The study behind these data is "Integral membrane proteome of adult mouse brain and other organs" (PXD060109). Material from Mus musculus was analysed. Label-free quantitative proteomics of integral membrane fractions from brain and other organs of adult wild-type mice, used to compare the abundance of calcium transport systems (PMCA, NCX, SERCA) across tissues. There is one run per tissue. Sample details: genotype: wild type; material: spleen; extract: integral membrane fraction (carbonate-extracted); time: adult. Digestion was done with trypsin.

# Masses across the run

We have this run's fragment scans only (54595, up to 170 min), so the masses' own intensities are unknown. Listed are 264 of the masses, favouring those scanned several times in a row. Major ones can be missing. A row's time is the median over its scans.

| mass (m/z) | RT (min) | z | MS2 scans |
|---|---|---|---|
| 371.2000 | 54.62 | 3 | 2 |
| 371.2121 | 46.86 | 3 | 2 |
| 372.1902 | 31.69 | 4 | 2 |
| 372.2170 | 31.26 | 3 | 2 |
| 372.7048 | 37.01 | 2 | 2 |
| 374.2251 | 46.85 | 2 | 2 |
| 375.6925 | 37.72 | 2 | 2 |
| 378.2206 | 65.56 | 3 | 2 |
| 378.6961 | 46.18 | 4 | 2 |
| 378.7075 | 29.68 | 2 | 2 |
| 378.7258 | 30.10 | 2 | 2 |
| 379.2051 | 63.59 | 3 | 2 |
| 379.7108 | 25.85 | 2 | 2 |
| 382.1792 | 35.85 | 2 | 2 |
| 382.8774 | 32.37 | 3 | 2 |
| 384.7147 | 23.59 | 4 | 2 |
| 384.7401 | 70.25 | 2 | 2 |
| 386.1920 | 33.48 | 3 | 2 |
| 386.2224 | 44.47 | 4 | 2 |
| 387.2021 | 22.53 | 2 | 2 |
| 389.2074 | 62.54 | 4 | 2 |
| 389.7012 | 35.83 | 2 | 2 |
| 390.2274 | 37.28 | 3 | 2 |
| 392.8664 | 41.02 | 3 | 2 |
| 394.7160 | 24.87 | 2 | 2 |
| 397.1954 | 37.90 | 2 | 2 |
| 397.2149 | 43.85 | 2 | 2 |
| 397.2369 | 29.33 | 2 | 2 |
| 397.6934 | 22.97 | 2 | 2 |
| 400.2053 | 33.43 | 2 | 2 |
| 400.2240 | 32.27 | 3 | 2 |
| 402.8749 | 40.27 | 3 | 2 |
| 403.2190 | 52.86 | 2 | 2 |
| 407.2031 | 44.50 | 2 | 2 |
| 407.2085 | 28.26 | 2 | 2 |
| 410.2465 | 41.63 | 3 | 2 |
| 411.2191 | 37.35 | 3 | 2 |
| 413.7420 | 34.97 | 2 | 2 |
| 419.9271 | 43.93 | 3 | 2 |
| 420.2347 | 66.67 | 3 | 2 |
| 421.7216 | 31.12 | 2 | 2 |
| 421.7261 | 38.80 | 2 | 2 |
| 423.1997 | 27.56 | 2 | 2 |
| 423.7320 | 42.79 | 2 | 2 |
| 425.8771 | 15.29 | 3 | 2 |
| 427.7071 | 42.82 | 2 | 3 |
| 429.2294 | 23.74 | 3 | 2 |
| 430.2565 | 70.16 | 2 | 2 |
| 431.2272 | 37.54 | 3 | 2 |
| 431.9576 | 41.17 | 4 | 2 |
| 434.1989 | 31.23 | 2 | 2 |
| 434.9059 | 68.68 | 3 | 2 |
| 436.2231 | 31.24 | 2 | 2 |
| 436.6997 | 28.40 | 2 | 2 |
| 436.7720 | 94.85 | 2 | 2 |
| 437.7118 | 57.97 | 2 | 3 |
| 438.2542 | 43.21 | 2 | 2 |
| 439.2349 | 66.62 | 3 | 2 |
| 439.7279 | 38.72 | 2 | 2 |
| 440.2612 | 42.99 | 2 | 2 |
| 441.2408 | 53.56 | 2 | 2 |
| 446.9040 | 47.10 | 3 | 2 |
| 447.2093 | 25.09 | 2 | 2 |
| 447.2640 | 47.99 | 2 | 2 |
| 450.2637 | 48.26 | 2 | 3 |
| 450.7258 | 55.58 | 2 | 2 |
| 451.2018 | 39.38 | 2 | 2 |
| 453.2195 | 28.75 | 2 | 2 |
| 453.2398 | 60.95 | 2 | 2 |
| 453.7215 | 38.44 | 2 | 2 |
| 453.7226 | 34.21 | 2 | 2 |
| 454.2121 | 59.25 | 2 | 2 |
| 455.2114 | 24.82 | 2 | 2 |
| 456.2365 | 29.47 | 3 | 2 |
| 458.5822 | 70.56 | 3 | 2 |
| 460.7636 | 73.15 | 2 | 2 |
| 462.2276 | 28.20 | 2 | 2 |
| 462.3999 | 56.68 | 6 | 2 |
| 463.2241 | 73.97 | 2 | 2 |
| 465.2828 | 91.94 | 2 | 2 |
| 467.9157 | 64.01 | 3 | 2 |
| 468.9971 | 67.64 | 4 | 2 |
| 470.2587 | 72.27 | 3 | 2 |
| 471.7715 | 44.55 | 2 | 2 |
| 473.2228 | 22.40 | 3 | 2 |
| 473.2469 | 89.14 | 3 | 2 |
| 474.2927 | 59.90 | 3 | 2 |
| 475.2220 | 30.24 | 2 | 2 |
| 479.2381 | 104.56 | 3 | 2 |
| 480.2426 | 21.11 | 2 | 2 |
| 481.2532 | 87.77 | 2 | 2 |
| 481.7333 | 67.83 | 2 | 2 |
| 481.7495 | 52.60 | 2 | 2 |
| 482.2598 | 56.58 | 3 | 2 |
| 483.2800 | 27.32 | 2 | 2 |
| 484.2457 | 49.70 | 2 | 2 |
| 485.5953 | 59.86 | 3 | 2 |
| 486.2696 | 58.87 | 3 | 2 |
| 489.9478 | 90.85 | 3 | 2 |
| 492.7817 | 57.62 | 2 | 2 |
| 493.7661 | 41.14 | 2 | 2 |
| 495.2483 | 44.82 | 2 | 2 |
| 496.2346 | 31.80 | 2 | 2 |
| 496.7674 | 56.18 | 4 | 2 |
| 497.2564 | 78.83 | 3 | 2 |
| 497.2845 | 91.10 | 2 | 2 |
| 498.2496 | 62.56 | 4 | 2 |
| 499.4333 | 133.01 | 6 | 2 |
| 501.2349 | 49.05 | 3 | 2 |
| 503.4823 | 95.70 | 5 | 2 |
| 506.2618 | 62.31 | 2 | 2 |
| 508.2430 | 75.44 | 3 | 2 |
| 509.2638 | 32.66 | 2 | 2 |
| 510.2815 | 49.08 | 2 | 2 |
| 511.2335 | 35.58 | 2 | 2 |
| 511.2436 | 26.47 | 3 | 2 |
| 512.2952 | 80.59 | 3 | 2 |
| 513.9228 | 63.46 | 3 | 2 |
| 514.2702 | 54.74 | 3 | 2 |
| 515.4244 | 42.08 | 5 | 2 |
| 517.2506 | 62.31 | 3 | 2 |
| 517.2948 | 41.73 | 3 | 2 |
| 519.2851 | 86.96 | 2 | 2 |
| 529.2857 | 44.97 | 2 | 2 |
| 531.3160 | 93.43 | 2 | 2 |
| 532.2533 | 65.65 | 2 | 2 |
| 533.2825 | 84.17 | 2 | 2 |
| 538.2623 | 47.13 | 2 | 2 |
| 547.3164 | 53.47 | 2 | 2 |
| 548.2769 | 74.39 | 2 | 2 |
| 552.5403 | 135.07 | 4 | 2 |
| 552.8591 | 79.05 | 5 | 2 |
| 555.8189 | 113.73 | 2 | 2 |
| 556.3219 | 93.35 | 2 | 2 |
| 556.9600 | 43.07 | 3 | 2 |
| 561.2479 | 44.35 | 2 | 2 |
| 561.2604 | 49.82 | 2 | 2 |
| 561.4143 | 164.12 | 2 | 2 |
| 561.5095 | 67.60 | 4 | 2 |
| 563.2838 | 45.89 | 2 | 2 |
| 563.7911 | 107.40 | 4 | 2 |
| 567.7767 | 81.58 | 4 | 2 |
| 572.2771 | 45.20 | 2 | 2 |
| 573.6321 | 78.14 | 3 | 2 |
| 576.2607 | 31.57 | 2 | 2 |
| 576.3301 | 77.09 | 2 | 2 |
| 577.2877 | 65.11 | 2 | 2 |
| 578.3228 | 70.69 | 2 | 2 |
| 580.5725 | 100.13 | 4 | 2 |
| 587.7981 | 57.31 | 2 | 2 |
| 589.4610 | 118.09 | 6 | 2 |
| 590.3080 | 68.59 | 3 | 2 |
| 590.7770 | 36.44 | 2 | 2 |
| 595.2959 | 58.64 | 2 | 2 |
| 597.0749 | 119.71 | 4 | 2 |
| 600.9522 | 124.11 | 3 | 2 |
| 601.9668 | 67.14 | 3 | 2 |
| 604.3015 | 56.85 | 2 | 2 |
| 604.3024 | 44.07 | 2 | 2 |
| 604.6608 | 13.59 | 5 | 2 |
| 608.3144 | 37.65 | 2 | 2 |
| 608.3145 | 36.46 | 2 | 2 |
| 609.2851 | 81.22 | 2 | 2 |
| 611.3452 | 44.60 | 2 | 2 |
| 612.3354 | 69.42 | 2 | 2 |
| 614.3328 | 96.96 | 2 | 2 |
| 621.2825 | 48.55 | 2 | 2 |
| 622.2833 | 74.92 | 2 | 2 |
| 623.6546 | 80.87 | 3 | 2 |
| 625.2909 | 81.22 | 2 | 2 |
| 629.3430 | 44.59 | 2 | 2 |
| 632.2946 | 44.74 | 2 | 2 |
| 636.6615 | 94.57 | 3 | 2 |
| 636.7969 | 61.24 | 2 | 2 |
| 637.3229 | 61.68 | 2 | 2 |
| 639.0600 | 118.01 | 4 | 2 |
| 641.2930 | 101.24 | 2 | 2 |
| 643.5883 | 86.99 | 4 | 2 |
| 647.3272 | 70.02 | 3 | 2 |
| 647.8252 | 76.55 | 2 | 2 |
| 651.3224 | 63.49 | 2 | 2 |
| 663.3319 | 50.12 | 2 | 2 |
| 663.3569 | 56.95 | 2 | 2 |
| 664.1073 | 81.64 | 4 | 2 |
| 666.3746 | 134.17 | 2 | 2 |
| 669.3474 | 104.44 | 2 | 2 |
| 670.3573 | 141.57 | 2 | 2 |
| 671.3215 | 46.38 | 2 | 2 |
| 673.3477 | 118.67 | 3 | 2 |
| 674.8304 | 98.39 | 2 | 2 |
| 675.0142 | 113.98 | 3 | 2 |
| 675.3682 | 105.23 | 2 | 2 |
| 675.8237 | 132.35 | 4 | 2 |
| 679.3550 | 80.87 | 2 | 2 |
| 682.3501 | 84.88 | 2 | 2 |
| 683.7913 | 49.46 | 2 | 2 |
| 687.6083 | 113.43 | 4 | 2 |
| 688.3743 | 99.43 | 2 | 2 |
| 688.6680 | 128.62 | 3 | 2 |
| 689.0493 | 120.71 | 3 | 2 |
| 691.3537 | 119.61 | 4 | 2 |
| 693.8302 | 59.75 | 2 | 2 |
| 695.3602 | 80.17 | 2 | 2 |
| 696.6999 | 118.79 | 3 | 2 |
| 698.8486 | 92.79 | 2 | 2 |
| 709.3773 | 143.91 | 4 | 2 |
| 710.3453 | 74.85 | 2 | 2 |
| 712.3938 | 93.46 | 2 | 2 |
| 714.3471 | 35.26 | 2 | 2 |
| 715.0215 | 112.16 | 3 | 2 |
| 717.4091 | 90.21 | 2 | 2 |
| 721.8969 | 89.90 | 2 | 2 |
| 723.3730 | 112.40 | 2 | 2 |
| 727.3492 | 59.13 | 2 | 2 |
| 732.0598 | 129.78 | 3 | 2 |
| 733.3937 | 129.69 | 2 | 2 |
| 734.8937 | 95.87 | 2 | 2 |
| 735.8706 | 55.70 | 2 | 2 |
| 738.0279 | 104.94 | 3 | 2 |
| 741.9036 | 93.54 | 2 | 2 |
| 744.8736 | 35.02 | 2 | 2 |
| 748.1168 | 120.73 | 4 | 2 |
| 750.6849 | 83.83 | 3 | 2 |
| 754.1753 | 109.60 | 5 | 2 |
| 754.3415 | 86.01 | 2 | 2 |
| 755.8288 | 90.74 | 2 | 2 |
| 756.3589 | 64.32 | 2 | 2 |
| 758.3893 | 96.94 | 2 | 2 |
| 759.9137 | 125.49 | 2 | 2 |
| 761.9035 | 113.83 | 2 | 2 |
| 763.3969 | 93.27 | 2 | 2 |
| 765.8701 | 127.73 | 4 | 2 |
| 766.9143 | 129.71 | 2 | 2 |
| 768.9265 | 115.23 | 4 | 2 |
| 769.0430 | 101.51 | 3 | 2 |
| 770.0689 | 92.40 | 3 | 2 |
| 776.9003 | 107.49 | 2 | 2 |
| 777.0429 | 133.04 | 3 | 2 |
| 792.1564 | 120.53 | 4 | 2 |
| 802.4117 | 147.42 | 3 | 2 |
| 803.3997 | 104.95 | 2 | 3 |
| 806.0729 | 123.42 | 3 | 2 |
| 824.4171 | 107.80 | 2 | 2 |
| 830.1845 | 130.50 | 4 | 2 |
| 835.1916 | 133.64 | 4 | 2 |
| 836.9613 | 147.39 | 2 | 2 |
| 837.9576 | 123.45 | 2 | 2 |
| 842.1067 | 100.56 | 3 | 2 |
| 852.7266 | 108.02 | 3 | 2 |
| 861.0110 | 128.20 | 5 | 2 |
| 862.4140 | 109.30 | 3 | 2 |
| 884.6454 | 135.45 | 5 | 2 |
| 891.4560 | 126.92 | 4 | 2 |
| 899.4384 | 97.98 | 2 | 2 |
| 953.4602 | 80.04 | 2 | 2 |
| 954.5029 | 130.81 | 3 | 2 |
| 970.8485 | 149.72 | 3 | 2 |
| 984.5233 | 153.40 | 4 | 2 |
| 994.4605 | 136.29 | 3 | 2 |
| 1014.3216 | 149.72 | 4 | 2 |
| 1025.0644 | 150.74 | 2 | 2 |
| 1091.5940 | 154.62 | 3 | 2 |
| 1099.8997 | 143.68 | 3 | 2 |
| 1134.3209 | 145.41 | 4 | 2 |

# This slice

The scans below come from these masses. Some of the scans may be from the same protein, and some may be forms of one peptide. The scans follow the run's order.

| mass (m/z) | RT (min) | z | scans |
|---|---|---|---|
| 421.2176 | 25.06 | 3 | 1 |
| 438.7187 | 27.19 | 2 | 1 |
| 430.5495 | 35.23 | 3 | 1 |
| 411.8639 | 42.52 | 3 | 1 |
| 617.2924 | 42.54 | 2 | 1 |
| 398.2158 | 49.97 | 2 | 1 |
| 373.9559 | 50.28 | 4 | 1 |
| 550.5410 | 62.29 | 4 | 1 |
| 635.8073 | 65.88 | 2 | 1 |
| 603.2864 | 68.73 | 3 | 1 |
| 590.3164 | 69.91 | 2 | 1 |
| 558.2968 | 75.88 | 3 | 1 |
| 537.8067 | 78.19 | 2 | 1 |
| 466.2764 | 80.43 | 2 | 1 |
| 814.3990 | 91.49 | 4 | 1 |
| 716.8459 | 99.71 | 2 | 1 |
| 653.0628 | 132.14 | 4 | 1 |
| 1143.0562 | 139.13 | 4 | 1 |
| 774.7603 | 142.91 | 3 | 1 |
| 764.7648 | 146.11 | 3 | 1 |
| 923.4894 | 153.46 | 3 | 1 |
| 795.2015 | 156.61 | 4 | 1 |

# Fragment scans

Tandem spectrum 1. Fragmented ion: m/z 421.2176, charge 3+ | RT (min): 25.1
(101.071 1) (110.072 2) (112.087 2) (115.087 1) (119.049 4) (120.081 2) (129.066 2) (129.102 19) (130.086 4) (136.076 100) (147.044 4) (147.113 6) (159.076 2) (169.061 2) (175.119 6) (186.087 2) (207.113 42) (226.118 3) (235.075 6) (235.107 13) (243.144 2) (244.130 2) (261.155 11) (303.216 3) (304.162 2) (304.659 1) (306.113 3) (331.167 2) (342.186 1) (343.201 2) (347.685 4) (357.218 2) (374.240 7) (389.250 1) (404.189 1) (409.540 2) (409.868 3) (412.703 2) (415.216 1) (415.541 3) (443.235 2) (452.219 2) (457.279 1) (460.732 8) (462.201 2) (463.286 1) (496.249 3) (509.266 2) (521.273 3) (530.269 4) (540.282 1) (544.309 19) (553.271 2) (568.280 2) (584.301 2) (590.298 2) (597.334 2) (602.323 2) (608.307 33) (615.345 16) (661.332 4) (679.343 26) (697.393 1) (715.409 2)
Interpretation: GQRPESFRER
Reliability: probable, 90%
Protein: Sigma intracellular receptor 2 (Tmem97, Q8VD00)
Explained peaks:
101.071	imm Q
112.087	imm R-NH3
120.081	imm F
169.061	b2-NH3
175.119	y1
186.087	b2
304.162	y2
342.186	b3
347.685	y5 2+
415.216	precursor-H2O 3+
415.541	precursor-NH3 3+
443.235	y3-NH3
452.219	y7-NH3 2+
460.732	y7 2+
530.269	y8-NH3 2+
568.280	b5
590.298	y4-NH3

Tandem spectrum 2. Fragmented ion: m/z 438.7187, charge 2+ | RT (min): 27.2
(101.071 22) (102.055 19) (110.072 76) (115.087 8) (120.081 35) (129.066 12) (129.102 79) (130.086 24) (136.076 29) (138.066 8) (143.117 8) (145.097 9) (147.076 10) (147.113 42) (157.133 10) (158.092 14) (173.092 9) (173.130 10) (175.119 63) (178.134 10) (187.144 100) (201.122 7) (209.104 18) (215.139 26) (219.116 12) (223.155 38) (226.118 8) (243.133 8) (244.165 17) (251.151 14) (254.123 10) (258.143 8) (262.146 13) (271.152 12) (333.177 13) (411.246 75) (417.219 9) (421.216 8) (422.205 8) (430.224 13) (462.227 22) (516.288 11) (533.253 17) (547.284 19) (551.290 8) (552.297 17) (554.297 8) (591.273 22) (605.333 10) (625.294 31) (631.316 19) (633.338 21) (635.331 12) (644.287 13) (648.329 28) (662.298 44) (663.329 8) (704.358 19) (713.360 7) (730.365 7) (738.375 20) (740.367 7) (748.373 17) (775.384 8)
Interpretation: TLEAEADK
Reliability: confident, 99%
Protein: Metalloendopeptidase OMA1, mitochondrial (Oma1, Q9D8H7)
Explained peaks:
102.055	imm E
129.102	y1-H2O
130.086	y1-NH3
147.113	y1
187.144	a2
215.139	b2
333.177	y3
533.253	y5
644.287	y6-H2O
662.298	y6
775.384	y7

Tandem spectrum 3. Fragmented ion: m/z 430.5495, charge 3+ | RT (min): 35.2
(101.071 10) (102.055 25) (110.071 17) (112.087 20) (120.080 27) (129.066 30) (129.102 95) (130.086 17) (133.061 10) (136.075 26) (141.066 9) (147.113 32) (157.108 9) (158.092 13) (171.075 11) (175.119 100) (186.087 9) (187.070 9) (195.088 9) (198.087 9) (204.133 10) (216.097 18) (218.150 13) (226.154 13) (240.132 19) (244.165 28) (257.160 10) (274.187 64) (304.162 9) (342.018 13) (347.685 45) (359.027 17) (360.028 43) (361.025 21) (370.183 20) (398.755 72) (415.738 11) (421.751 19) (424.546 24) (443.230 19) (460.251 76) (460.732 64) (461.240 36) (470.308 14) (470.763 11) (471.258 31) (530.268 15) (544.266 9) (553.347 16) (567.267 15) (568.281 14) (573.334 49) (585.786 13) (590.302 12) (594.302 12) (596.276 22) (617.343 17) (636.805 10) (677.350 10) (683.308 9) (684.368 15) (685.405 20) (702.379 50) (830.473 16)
Interpretation: [Formyl]-GQRPESFRER
Reliability: unlikely, 35%
Protein: Sigma intracellular receptor 2 (Tmem97, Q8VD00), if the peptide is right
Explained peaks:
101.071	imm Q
102.055	imm E
112.087	imm R-NH3
120.080	imm F
157.108	y1-H2O
158.092	y1-NH3
175.119	y1
186.087	a2
304.162	y2
347.685	y5 2+
370.183	b3
424.546	precursor-H2O 3+
443.230	y3-NH3
460.732	y7 2+
530.268	y8-NH3 2+
568.281	a5
590.302	y4-NH3
594.302	y9-NH3 2+
596.276	b5
683.308	b6

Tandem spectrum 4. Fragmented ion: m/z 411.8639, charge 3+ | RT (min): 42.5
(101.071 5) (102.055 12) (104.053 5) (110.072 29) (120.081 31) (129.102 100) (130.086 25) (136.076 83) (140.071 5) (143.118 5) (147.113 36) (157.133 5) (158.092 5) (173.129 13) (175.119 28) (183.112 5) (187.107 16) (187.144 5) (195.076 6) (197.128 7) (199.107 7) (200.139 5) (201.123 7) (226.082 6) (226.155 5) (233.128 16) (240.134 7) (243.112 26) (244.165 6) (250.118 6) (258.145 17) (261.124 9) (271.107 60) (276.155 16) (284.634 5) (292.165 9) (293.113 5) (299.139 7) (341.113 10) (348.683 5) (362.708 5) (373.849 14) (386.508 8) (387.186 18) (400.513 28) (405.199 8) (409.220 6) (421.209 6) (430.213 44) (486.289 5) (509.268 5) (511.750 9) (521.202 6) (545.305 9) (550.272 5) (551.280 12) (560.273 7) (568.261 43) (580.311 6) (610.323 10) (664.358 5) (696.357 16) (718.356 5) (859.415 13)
Interpretation: NPYYKYEEK
Reliability: confident, 99%
Protein: Sigma intracellular receptor 2 (Tmem97, Q8VD00)
Explained peaks:
102.055	imm E
129.102	y1-H2O
130.086	y1-NH3
136.076	imm Y
147.113	y1
195.076	b2-NH3
258.145	y2-H2O
276.155	y2
284.634	y4 2+
348.683	y5 2+
373.849	y8 3+
387.186	y3-H2O
405.199	y3
421.209	y6-H2O 2+
430.213	y6 2+
511.750	y7 2+
521.202	b4-NH3
560.273	y8 2+
568.261	y4
696.357	y5
859.415	y6

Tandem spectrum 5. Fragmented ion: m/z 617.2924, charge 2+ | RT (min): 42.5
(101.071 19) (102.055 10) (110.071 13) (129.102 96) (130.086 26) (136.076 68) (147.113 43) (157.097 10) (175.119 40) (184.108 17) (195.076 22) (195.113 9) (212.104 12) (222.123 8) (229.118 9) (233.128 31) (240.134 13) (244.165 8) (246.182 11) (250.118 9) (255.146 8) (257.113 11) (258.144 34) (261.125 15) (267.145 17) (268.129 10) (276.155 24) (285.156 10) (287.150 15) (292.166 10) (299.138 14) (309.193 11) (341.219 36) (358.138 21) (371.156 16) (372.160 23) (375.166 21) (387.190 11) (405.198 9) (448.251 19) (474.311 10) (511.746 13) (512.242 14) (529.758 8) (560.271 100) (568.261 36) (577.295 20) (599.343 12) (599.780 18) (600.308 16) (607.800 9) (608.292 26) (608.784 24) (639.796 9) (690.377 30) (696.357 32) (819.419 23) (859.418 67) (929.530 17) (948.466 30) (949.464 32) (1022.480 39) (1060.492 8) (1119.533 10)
Same neutral mass as scan 4, in a different charge state and at about the same time. Recurring here: scan 4's y1, y2, y3, y4, y5, y6, y7 2+ and y8 2+.
Interpretation: NPYYKYEEK
Reliability: confident, 99%
Protein: Sigma intracellular receptor 2 (Tmem97, Q8VD00)
Explained peaks:
102.055	imm E
129.102	y1-H2O
130.086	y1-NH3
136.076	imm Y
147.113	y1
184.108	a2
195.076	b2-NH3
212.104	b2
233.128	PY-CO internal
258.144	y2-H2O
261.125	PY internal
276.155	y2
292.166	YK internal
358.138	b3-NH3
375.166	b3
387.190	y3-H2O
405.198	y3
511.746	y7 2+
560.271	y8 2+
568.261	y4
608.292	precursor-H2O 2+
608.784	precursor-NH3 2+
696.357	y5
859.418	y6
1022.480	y7
1119.533	y8

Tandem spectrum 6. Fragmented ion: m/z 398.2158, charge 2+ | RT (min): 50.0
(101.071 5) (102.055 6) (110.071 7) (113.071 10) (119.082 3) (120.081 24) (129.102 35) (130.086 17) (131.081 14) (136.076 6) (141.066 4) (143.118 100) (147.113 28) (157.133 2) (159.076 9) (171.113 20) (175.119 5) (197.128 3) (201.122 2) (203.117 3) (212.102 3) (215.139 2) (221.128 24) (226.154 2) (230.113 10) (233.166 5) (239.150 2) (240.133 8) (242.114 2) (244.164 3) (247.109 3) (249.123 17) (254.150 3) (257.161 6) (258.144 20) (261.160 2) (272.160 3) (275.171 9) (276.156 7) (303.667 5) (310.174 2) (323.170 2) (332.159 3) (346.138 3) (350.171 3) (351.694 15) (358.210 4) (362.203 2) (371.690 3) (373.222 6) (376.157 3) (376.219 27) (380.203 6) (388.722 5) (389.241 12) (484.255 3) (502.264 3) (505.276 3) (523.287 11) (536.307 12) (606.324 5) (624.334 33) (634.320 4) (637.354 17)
Interpretation: GTTFLEK
Reliability: probable, 90%
Protein: Torsin-1A-interacting protein 1 (Tor1aip1, Q921T2)
Explained peaks:
102.055	imm E
120.081	imm F
129.102	y1-H2O
130.086	y1-NH3
131.081	a2
141.066	b2-H2O
147.113	y1
159.076	b2
242.114	b3-H2O
258.144	y2-H2O
276.156	y2
310.174	y5-H2O 2+
332.159	TTF-H2O internal
350.171	TTF internal
389.241	y3
502.264	b5-H2O
536.307	y4
637.354	y5

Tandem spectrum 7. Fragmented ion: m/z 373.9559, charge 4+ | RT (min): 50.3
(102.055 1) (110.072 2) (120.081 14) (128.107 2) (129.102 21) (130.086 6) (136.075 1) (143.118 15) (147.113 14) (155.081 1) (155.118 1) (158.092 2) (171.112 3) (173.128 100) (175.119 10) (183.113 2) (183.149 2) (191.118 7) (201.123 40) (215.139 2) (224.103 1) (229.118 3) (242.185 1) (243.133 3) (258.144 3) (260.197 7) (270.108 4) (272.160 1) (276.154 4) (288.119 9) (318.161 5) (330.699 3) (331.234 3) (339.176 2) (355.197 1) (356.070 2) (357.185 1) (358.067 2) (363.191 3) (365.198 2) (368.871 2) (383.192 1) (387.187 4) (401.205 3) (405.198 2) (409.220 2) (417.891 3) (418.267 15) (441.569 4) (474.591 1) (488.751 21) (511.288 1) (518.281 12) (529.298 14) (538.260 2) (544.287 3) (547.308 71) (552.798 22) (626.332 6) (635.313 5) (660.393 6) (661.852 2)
Interpretation: AVAFKGQRPESFR
Reliability: confident, 99%
Protein: Sigma intracellular receptor 2 (Tmem97, Q8VD00)
Explained peaks:
102.055	imm E
120.081	imm F
143.118	a2
158.092	y1-NH3
171.112	b2
175.119	y1
318.161	y5 2+
368.871	y9 3+
409.220	y3
417.891	y10 3+
441.569	y11 3+
474.591	y12 3+
488.751	y8 2+
538.260	y4
544.287	y9-NH3 2+
552.798	y9 2+
626.332	y10 2+
635.313	y5
661.852	y11 2+
Further peaks fit a co-eluting peptide: SLESALK (2+, m/z 374.22): y1 147.113, b2 201.123, y2 260.197, y3 331.234, y4 418.267, y5 547.308, y6 660.393

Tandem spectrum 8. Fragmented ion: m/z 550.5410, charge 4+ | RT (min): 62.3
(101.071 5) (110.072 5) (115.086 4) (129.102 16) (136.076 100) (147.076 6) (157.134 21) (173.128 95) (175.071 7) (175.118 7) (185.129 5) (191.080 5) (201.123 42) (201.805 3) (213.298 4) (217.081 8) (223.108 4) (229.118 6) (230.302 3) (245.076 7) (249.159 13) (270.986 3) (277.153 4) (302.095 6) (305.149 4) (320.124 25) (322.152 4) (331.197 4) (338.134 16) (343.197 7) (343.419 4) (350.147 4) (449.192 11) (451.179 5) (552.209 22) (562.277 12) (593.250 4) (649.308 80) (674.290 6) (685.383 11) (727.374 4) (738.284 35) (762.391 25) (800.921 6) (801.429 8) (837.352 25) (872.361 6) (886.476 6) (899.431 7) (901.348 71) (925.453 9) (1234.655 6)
Interpretation: AIDEGLTAGHPQGPAVPEKPSK
Reliability: possible, 60%
Protein: Exocyst complex component 3-like protein 4 (Exoc3l4, Q6DIA2), if the peptide is right
Explained peaks:
101.071	imm Q
110.072	imm H
129.102	y1-H2O
157.134	a2
185.129	b2
331.197	y3
343.197	y6 2+
685.383	y6
800.921	y16 2+
801.429	y16 2+ M+1
1234.655	y12
Further peaks fit a co-eluting peptide: SSYISIC[Carbamidomethyl]NR (2+, m/z 550.26): b2 175.071, y1 175.118, b3 338.134, y3 449.192, y4 562.277, y5 649.308, y6 762.391, y7 925.453

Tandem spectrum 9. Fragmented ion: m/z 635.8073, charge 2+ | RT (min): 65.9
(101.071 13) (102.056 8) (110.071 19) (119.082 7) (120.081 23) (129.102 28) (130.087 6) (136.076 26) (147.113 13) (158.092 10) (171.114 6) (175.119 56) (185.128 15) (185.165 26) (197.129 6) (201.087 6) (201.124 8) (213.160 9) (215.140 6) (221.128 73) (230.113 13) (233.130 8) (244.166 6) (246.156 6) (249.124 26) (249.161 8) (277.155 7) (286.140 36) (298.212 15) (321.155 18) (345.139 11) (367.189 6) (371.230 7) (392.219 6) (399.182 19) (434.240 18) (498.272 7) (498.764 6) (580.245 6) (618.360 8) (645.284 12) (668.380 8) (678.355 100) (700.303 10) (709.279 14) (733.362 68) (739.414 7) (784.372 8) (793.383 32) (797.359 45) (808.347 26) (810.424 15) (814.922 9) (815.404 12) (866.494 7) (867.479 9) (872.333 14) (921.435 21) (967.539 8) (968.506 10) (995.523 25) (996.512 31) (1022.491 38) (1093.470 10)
Interpretation: TFTQDPTAYAR
Reliability: confident, 99%
Protein: Exocyst complex component 3-like protein 4 (Exoc3l4, Q6DIA2)
Explained peaks:
101.071	imm Q
120.081	imm F
136.076	imm Y
158.092	y1-NH3
175.119	y1
221.128	a2
246.156	y2
249.124	b2
345.139	TQD internal
678.355	y6
793.383	y7
921.435	y8
1022.491	y9

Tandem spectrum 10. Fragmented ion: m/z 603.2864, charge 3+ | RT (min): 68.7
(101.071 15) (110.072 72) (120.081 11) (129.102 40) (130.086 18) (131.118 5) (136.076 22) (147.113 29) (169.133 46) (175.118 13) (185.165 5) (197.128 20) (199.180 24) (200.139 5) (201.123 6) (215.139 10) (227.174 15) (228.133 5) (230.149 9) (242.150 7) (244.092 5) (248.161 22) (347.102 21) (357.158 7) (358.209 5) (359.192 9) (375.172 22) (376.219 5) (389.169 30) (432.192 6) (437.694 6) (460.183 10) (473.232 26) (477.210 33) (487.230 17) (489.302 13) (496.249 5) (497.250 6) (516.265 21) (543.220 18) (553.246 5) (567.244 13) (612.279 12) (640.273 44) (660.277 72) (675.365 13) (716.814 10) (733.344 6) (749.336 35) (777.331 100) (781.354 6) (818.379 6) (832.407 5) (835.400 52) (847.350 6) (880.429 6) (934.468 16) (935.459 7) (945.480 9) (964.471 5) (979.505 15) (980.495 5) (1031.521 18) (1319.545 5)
Interpretation: unidentified

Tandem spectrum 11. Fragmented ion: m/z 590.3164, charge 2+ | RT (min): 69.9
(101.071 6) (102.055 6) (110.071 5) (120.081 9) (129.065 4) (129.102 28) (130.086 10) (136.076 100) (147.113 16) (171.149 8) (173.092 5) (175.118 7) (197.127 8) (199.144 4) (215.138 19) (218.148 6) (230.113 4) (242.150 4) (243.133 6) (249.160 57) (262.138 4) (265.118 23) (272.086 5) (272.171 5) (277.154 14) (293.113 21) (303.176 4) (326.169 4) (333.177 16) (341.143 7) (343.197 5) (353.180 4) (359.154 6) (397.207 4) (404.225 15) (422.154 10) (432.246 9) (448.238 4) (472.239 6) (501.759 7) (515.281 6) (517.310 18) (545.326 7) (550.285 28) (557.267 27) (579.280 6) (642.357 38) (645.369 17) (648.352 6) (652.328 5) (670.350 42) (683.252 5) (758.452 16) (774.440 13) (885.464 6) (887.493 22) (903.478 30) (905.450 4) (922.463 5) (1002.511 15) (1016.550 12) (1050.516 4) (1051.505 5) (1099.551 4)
Interpretation: YLETQLVADK
Reliability: confident, 99%
Protein: Exocyst complex component 3-like protein 4 (Exoc3l4, Q6DIA2)
Explained peaks:
101.071	imm Q
102.055	imm E
129.102	y1-H2O
130.086	y1-NH3
136.076	imm Y
147.113	y1
249.160	a2
262.138	y2
277.154	b2
333.177	y3
341.143	ETQ-H2O internal
343.197	TQL internal
359.154	ETQ internal
432.246	y4
472.239	LETQ internal
545.326	y5
774.440	y7
885.464	y8-H2O
903.478	y8
1016.550	y9
Further peaks fit a co-eluting peptide: YEELQITAGR (2+, m/z 590.30): y1 175.118, b2 293.113, y3 303.176, y4 404.225, b3 422.154, y5 517.310, y6 645.369, y7 758.452, y8 887.493

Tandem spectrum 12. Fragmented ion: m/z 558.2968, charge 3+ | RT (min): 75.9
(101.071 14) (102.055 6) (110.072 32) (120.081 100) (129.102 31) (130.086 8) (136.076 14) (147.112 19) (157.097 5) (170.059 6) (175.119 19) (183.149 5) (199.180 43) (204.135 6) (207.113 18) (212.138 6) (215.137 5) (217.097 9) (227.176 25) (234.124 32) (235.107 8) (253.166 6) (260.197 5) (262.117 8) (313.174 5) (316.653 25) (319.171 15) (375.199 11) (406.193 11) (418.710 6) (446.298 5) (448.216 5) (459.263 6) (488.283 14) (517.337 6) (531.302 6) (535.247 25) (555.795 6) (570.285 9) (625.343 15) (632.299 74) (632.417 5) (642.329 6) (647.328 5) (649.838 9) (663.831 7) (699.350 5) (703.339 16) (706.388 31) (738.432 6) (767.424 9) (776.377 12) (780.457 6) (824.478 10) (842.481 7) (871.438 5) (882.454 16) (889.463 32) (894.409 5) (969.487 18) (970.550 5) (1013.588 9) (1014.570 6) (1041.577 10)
Interpretation: NFLRPLTQAPSEGSR
Reliability: confident, 99%
Protein: DENN domain-containing protein 4B (Dennd4b, Q3U1Y4)
Explained peaks:
101.071	imm Q
102.055	imm E
120.081	imm F
175.119	y1
215.137	LT internal
234.124	a2
262.117	b2
316.653	y6 2+
319.171	y3
375.199	b3
448.216	y4
531.302	b4
535.247	y5
632.299	y6
649.838	y12 2+
703.339	y7
706.388	y13 2+
824.478	b7-H2O
842.481	b7
970.550	b8
1013.588	a9
1041.577	b9

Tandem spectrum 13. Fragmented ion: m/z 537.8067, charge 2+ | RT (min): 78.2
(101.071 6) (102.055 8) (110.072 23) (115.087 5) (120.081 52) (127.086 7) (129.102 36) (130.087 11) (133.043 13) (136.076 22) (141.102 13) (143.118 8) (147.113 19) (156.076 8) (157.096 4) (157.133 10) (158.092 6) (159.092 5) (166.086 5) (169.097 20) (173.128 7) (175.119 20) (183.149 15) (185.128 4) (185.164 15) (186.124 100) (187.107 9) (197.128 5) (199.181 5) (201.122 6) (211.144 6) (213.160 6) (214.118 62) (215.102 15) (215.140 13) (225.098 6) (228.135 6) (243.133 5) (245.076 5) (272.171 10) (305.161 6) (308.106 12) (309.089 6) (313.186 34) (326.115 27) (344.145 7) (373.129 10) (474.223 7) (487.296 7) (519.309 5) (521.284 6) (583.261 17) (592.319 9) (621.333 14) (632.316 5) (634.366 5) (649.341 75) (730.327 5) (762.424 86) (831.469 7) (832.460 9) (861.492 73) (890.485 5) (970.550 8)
Interpretation: NVVLGAAQFR
Reliability: confident, 99%
Protein: DENN domain-containing protein 4B (Dennd4b, Q3U1Y4)
Explained peaks:
101.071	imm Q
120.081	imm F
158.092	y1-NH3
175.119	y1
185.164	VL-CO internal
186.124	a2
213.160	VL internal
214.118	b2
305.161	y2-NH3
313.186	b3
521.284	y4
592.319	y5
632.316	y6-NH3
649.341	y6
762.424	y7
861.492	y8

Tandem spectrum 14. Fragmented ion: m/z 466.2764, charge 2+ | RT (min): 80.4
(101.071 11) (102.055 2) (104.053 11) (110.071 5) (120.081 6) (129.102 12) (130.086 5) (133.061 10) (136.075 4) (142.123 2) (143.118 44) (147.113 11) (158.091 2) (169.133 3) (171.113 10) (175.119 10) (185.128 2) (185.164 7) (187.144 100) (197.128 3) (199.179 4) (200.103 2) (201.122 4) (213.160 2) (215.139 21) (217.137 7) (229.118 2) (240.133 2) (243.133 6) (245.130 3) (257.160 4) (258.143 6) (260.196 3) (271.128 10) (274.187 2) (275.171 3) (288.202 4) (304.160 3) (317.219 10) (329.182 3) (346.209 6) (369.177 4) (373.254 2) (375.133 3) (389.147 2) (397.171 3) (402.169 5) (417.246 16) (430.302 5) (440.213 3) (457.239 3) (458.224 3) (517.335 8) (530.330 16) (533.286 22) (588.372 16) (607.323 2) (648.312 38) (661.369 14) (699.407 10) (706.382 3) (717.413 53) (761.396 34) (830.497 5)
Interpretation: TLEASLGLK
Reliability: confident, 99%
Protein: Torsin-1A-interacting protein 1 (Tor1aip1, Q921T2)
Explained peaks:
102.055	imm E
129.102	y1-H2O
130.086	y1-NH3
147.113	y1
187.144	a2
197.128	b2-H2O
215.139	b2
240.133	SLG-H2O internal
258.143	SLG internal
260.196	y2
317.219	y3
329.182	ASLG internal
430.302	y4
517.335	y5
588.372	y6
699.407	y7-H2O
717.413	y7
830.497	y8

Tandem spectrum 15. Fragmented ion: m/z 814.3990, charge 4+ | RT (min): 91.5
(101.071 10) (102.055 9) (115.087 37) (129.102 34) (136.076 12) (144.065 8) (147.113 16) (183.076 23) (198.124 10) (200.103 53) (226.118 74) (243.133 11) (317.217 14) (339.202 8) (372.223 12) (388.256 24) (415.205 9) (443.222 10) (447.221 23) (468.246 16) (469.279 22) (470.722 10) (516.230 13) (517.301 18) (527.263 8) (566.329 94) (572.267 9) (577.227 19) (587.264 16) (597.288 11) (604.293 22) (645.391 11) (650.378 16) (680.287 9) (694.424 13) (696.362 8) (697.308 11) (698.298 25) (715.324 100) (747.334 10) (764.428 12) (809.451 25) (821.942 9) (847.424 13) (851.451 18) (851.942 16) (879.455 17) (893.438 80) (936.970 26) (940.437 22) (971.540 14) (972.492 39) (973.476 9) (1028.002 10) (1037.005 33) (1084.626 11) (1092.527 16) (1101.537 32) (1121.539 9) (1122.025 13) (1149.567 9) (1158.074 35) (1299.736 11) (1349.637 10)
Interpretation: [Acetyl]-TEKDAQPQLEEADDDLDSKLNYKPPPQK
Reliability: confident, 99%
Protein: Rho GDP-dissociation inhibitor 2 (Arhgdib, Q61599)
Explained peaks:
101.071	imm Q
102.055	imm E
129.102	y1-H2O
136.076	imm Y
144.065	b1
147.113	y1
198.124	QP-CO internal
200.103	AQ internal
226.118	QP internal
243.133	LE internal
339.202	y6-NH3 2+
372.223	y3
443.222	KDAQ internal
468.246	PQLE internal
469.279	y4
470.722	b8 2+
516.230	b4
527.263	b9 2+
566.329	y5
587.264	b5
597.288	PQLEE internal
650.378	y11 2+
694.424	y6
697.308	b6-H2O
698.298	b6-NH3
715.324	b6
764.428	y13 2+
821.942	y14 2+
847.424	y22 3+
879.455	y15 2+
936.970	y16 2+
940.437	b8
971.540	y8
972.492	y17 2+
1028.002	y18-H2O 2+
1037.005	y18 2+
1084.626	y9
1092.527	y19-H2O 2+
1101.537	y19 2+
1149.567	y20-NH3 2+
1158.074	y20 2+
1299.736	y11

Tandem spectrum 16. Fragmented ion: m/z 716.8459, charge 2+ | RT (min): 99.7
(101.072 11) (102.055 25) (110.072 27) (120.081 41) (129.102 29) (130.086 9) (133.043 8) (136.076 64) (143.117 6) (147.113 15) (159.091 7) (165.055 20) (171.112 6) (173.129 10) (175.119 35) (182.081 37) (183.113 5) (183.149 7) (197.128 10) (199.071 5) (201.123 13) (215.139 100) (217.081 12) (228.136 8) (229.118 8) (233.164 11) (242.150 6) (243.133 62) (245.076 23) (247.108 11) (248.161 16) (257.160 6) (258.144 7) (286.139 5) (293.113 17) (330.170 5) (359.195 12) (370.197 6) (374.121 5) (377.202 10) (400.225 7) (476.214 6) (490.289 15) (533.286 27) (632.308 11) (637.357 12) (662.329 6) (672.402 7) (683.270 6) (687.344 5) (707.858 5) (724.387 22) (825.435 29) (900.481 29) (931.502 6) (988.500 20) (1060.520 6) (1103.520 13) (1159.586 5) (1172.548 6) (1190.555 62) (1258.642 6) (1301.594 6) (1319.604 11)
Interpretation: LESDYTSFLETK
Reliability: confident, 99%
Protein: Exocyst complex component 3-like protein 4 (Exoc3l4, Q6DIA2)
Explained peaks:
102.055	imm E
120.081	imm F
129.102	y1-H2O
130.086	y1-NH3
136.076	imm Y
147.113	y1
199.071	ES-H2O internal
215.139	a2
217.081	ES internal
243.133	b2
248.161	y2
330.170	b3
359.195	y3-H2O
377.202	y3
490.289	y4
637.357	y5
724.387	y6
825.435	y7
988.500	y8
1103.520	y9
1172.548	y10-H2O
1190.555	y10
1301.594	y11-H2O
1319.604	y11

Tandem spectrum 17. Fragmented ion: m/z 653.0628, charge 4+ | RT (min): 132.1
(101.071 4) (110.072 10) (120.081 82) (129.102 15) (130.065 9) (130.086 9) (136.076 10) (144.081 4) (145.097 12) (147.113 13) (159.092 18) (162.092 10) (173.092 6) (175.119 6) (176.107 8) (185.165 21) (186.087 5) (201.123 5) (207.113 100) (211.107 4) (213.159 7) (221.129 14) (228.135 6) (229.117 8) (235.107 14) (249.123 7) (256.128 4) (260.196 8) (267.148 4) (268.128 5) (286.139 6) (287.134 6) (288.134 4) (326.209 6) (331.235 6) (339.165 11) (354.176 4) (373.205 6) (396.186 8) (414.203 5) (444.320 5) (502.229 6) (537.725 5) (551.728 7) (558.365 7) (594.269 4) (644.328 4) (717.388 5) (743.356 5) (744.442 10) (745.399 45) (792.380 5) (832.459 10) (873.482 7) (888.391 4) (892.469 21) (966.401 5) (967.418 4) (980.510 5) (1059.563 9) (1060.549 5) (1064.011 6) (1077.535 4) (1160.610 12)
Interpretation: SFFTDDDKQDHLTWEWNLAIK
Reliability: confident, 99%
Protein: Rho GDP-dissociation inhibitor 2 (Arhgdib, Q61599)
Explained peaks:
101.071	imm Q
110.072	imm H
120.081	imm F
129.102	y1-H2O
130.086	y1-NH3
147.113	y1
159.092	imm W
207.113	a2
221.129	FT-CO internal
228.135	NL internal
235.107	b2
249.123	FT internal
260.196	y2
288.134	TW internal
331.235	y3
354.176	a3
444.320	y4
558.365	y5
743.356	y18 3+
744.442	y6
792.380	y19 3+
873.482	y7
1059.563	y8
1064.011	y17 2+
1160.610	y9

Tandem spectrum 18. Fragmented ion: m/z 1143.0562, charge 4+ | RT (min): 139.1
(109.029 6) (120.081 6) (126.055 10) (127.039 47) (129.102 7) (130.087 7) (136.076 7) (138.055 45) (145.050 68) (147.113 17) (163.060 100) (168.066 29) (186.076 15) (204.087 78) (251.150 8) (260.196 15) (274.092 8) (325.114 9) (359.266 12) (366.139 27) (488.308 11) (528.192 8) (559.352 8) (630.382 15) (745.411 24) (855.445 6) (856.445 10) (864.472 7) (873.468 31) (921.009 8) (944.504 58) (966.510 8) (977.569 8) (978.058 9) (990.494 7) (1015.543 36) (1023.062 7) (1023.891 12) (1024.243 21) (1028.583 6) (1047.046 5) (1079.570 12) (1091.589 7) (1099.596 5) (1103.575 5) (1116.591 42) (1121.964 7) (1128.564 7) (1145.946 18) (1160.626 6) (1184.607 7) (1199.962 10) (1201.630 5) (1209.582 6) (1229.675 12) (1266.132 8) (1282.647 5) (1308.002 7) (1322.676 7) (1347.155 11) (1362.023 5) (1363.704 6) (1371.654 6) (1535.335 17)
Interpretation: no confident match

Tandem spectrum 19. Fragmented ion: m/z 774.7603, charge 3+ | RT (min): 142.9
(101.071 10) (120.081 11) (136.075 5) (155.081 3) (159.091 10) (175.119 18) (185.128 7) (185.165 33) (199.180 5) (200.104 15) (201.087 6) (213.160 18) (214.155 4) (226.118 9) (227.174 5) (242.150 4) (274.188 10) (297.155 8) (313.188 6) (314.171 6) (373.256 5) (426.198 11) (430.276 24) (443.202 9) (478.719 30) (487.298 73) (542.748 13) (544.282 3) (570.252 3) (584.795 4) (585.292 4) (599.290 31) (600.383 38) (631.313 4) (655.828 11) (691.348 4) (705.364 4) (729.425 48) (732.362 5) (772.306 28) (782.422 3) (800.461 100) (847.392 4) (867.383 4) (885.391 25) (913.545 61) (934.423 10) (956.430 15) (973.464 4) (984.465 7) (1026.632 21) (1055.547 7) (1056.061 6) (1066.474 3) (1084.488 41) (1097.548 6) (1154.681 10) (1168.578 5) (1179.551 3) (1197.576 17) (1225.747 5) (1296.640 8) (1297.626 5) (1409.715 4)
Interpretation: VIPGAAEGSSDLAQLLAELGGVVR
Reliability: confident, 99%
Protein: Exocyst complex component 3-like protein 4 (Exoc3l4, Q6DIA2)
Explained peaks:
101.071	imm Q
155.081	PG internal
175.119	y1
185.128	LA internal
185.165	a2
199.180	LL-CO internal
200.104	AQ internal
201.087	AE internal
213.160	b2
214.155	QL-CO internal
226.118	PGA internal
227.174	LL internal
242.150	QL internal
274.188	y2
297.155	PGAA internal
313.188	LAQ internal
314.171	LAE internal
373.256	y3
426.198	PGAAE internal
430.276	y4
487.298	y5
600.383	y6
729.425	y7
800.461	y8
913.545	y9
984.465	b11
1026.632	y10
1097.548	b12
1154.681	y11
1168.578	b13
1296.640	b14
1409.715	b15

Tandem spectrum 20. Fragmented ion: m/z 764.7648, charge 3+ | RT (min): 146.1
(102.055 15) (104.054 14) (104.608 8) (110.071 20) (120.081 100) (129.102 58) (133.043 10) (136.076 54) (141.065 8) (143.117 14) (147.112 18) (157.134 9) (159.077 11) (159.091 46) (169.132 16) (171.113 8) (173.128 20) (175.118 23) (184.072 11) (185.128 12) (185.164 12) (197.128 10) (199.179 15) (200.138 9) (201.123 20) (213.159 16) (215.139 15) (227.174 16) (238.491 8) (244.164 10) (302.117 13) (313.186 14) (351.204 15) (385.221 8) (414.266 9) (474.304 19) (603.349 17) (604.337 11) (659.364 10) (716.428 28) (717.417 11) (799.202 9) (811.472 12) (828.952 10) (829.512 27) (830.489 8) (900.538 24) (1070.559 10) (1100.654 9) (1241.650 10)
Interpretation: VVWPGPVPSC[Carbamidomethyl]LSLALLESVLR
Reliability: probable, 90%
Protein: DENN domain-containing protein 4B (Dennd4b, Q3U1Y4)
Explained peaks:
102.055	imm E
133.043	imm C(cam)
159.091	imm W
175.118	y1
351.204	PGPV internal
385.221	b3
474.304	y4
603.349	y5
716.428	y6
717.417	b7-H2O
829.512	y7
900.538	y8
1100.654	y10

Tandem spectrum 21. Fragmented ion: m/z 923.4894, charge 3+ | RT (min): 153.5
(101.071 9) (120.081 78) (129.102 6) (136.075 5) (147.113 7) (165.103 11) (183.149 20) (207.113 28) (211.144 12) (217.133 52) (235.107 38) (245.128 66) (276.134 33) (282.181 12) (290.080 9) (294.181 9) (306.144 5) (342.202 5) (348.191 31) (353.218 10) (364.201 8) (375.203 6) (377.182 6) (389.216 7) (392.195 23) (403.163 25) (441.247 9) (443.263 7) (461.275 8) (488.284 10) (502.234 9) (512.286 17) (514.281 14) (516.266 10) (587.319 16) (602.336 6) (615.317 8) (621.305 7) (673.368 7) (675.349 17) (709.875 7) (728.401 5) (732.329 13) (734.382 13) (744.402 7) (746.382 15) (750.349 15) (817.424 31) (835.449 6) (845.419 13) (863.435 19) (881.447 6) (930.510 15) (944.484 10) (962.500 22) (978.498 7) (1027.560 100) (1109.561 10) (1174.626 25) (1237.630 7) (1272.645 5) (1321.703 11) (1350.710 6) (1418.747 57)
Interpretation: SFLLC[Carbamidomethyl]ELVFQLPFFPIAAYAFFK
Reliability: confident, 99%
Protein: Sigma intracellular receptor 2 (Tmem97, Q8VD00)
Explained peaks:
101.071	imm Q
120.081	imm F
129.102	y1-H2O
136.075	imm Y
147.113	y1
183.149	LP-CO internal
207.113	a2
211.144	LP internal
217.133	PF-CO internal
235.107	b2
245.128	PF internal
276.134	FQ internal
282.181	PIA internal
290.080	C[Carbamidomethyl]E internal
294.181	y2
306.144	AAY internal
342.202	ELV internal
348.191	b3
353.218	PIAA internal
375.203	VFQ internal
377.182	AAYA internal
389.216	FQL internal
392.195	PFF internal
403.163	LC[Carbamidomethyl]E internal
441.247	y3
443.263	b4-H2O
461.275	b4
488.284	LVFQ internal
502.234	C[Carbamidomethyl]ELV internal
512.286	y4
514.281	y9 2+
587.319	PIAAYA internal
602.336	PFFPI internal
621.305	b5
673.368	PFFPIA internal
675.349	y5
709.875	y12 2+
746.382	y6
750.349	b6
817.424	y7
845.419	b7-H2O
863.435	b7
930.510	y8
944.484	b8-H2O
962.500	b8
1027.560	y9
1109.561	b9
1174.626	y10
1237.630	b10
1321.703	y11
1350.710	b11
1418.747	y12

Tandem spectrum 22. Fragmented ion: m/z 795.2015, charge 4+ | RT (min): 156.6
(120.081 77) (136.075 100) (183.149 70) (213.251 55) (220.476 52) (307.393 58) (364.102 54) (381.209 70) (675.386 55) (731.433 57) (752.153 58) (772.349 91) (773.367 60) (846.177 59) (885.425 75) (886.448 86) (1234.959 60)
Interpretation: IPAIIYAAHTITTLIPILYTLLFEDFSK
Reliability: possible, 60%
Protein: Sigma intracellular receptor 2 (Tmem97, Q8VD00), if the peptide is right
Explained peaks:
120.081	imm F
136.075	imm Y
183.149	a2
381.209	y3
731.433	b14-H2O 2+
772.349	y6
885.425	y7

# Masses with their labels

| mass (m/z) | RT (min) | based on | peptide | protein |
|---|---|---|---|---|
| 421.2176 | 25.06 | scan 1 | GQRPESFRER | Tmem97 |
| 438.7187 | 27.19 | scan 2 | TLEAEADK | Oma1 |
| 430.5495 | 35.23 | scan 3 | [Formyl]-GQRPESFRER (only a guess) | Tmem97, if the peptide is right |
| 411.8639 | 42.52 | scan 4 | NPYYKYEEK | Tmem97 |
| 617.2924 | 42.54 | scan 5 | NPYYKYEEK | Tmem97 |
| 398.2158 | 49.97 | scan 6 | GTTFLEK | Tor1aip1 |
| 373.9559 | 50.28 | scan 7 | AVAFKGQRPESFR | Tmem97 |
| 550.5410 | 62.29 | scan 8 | AIDEGLTAGHPQGPAVPEKPSK (uncertain) | Exoc3l4, if the peptide is right |
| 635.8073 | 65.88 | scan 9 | TFTQDPTAYAR | Exoc3l4 |
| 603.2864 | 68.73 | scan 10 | unknown | - |
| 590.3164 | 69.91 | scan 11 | YLETQLVADK | Exoc3l4 |
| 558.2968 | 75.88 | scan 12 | NFLRPLTQAPSEGSR | Dennd4b |
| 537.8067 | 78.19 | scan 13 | NVVLGAAQFR | Dennd4b |
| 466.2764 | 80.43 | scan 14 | TLEASLGLK | Tor1aip1 |
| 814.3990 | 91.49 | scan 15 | [Acetyl]-TEKDAQPQLEEADDDLDSKLNYKPPPQK | Arhgdib |
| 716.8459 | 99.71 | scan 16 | LESDYTSFLETK | Exoc3l4 |
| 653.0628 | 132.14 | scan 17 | SFFTDDDKQDHLTWEWNLAIK | Arhgdib |
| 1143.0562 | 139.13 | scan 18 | unknown | - |
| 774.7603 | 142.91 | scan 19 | VIPGAAEGSSDLAQLLAELGGVVR | Exoc3l4 |
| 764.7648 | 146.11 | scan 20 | VVWPGPVPSC[Carbamidomethyl]LSLALLESVLR | Dennd4b |
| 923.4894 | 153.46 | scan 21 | SFLLC[Carbamidomethyl]ELVFQLPFFPIAAYAFFK | Tmem97 |
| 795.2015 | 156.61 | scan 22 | IPAIIYAAHTITTLIPILYTLLFEDFSK (uncertain) | Tmem97, if the peptide is right |

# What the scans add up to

- Scans 1, 4, 5, 7 and 21: 4 peptides of Sigma intracellular receptor 2 (Tmem97, Q8VD00). These scans cover residues 68-90, 126-140 and 164-172 of its 176 residues. Scans 3 and 22 may belong here too.
- Scans 6 and 14: 2 peptides of Torsin-1A-interacting protein 1 (Tor1aip1, Q921T2). These scans cover residues 402-408 and 530-538 of its 595 residues.
- Scans 9, 11, 16 and 19: 4 peptides of Exocyst complex component 3-like protein 4 (Exoc3l4, Q6DIA2). These scans cover residues 156-165, 169-179, 266-289 and 380-391 of its 721 residues. Scan 8 may belong here too.
- Scans 12, 13 and 20: 3 peptides of DENN domain-containing protein 4B (Dennd4b, Q3U1Y4). These scans cover residues 583-597, 879-888 and 1381-1401 of its 1499 residues.
- Scans 15 and 17: 2 peptides of Rho GDP-dissociation inhibitor 2 (Arhgdib, Q61599). These scans cover residues 2-29 and 175-195 of its 200 residues.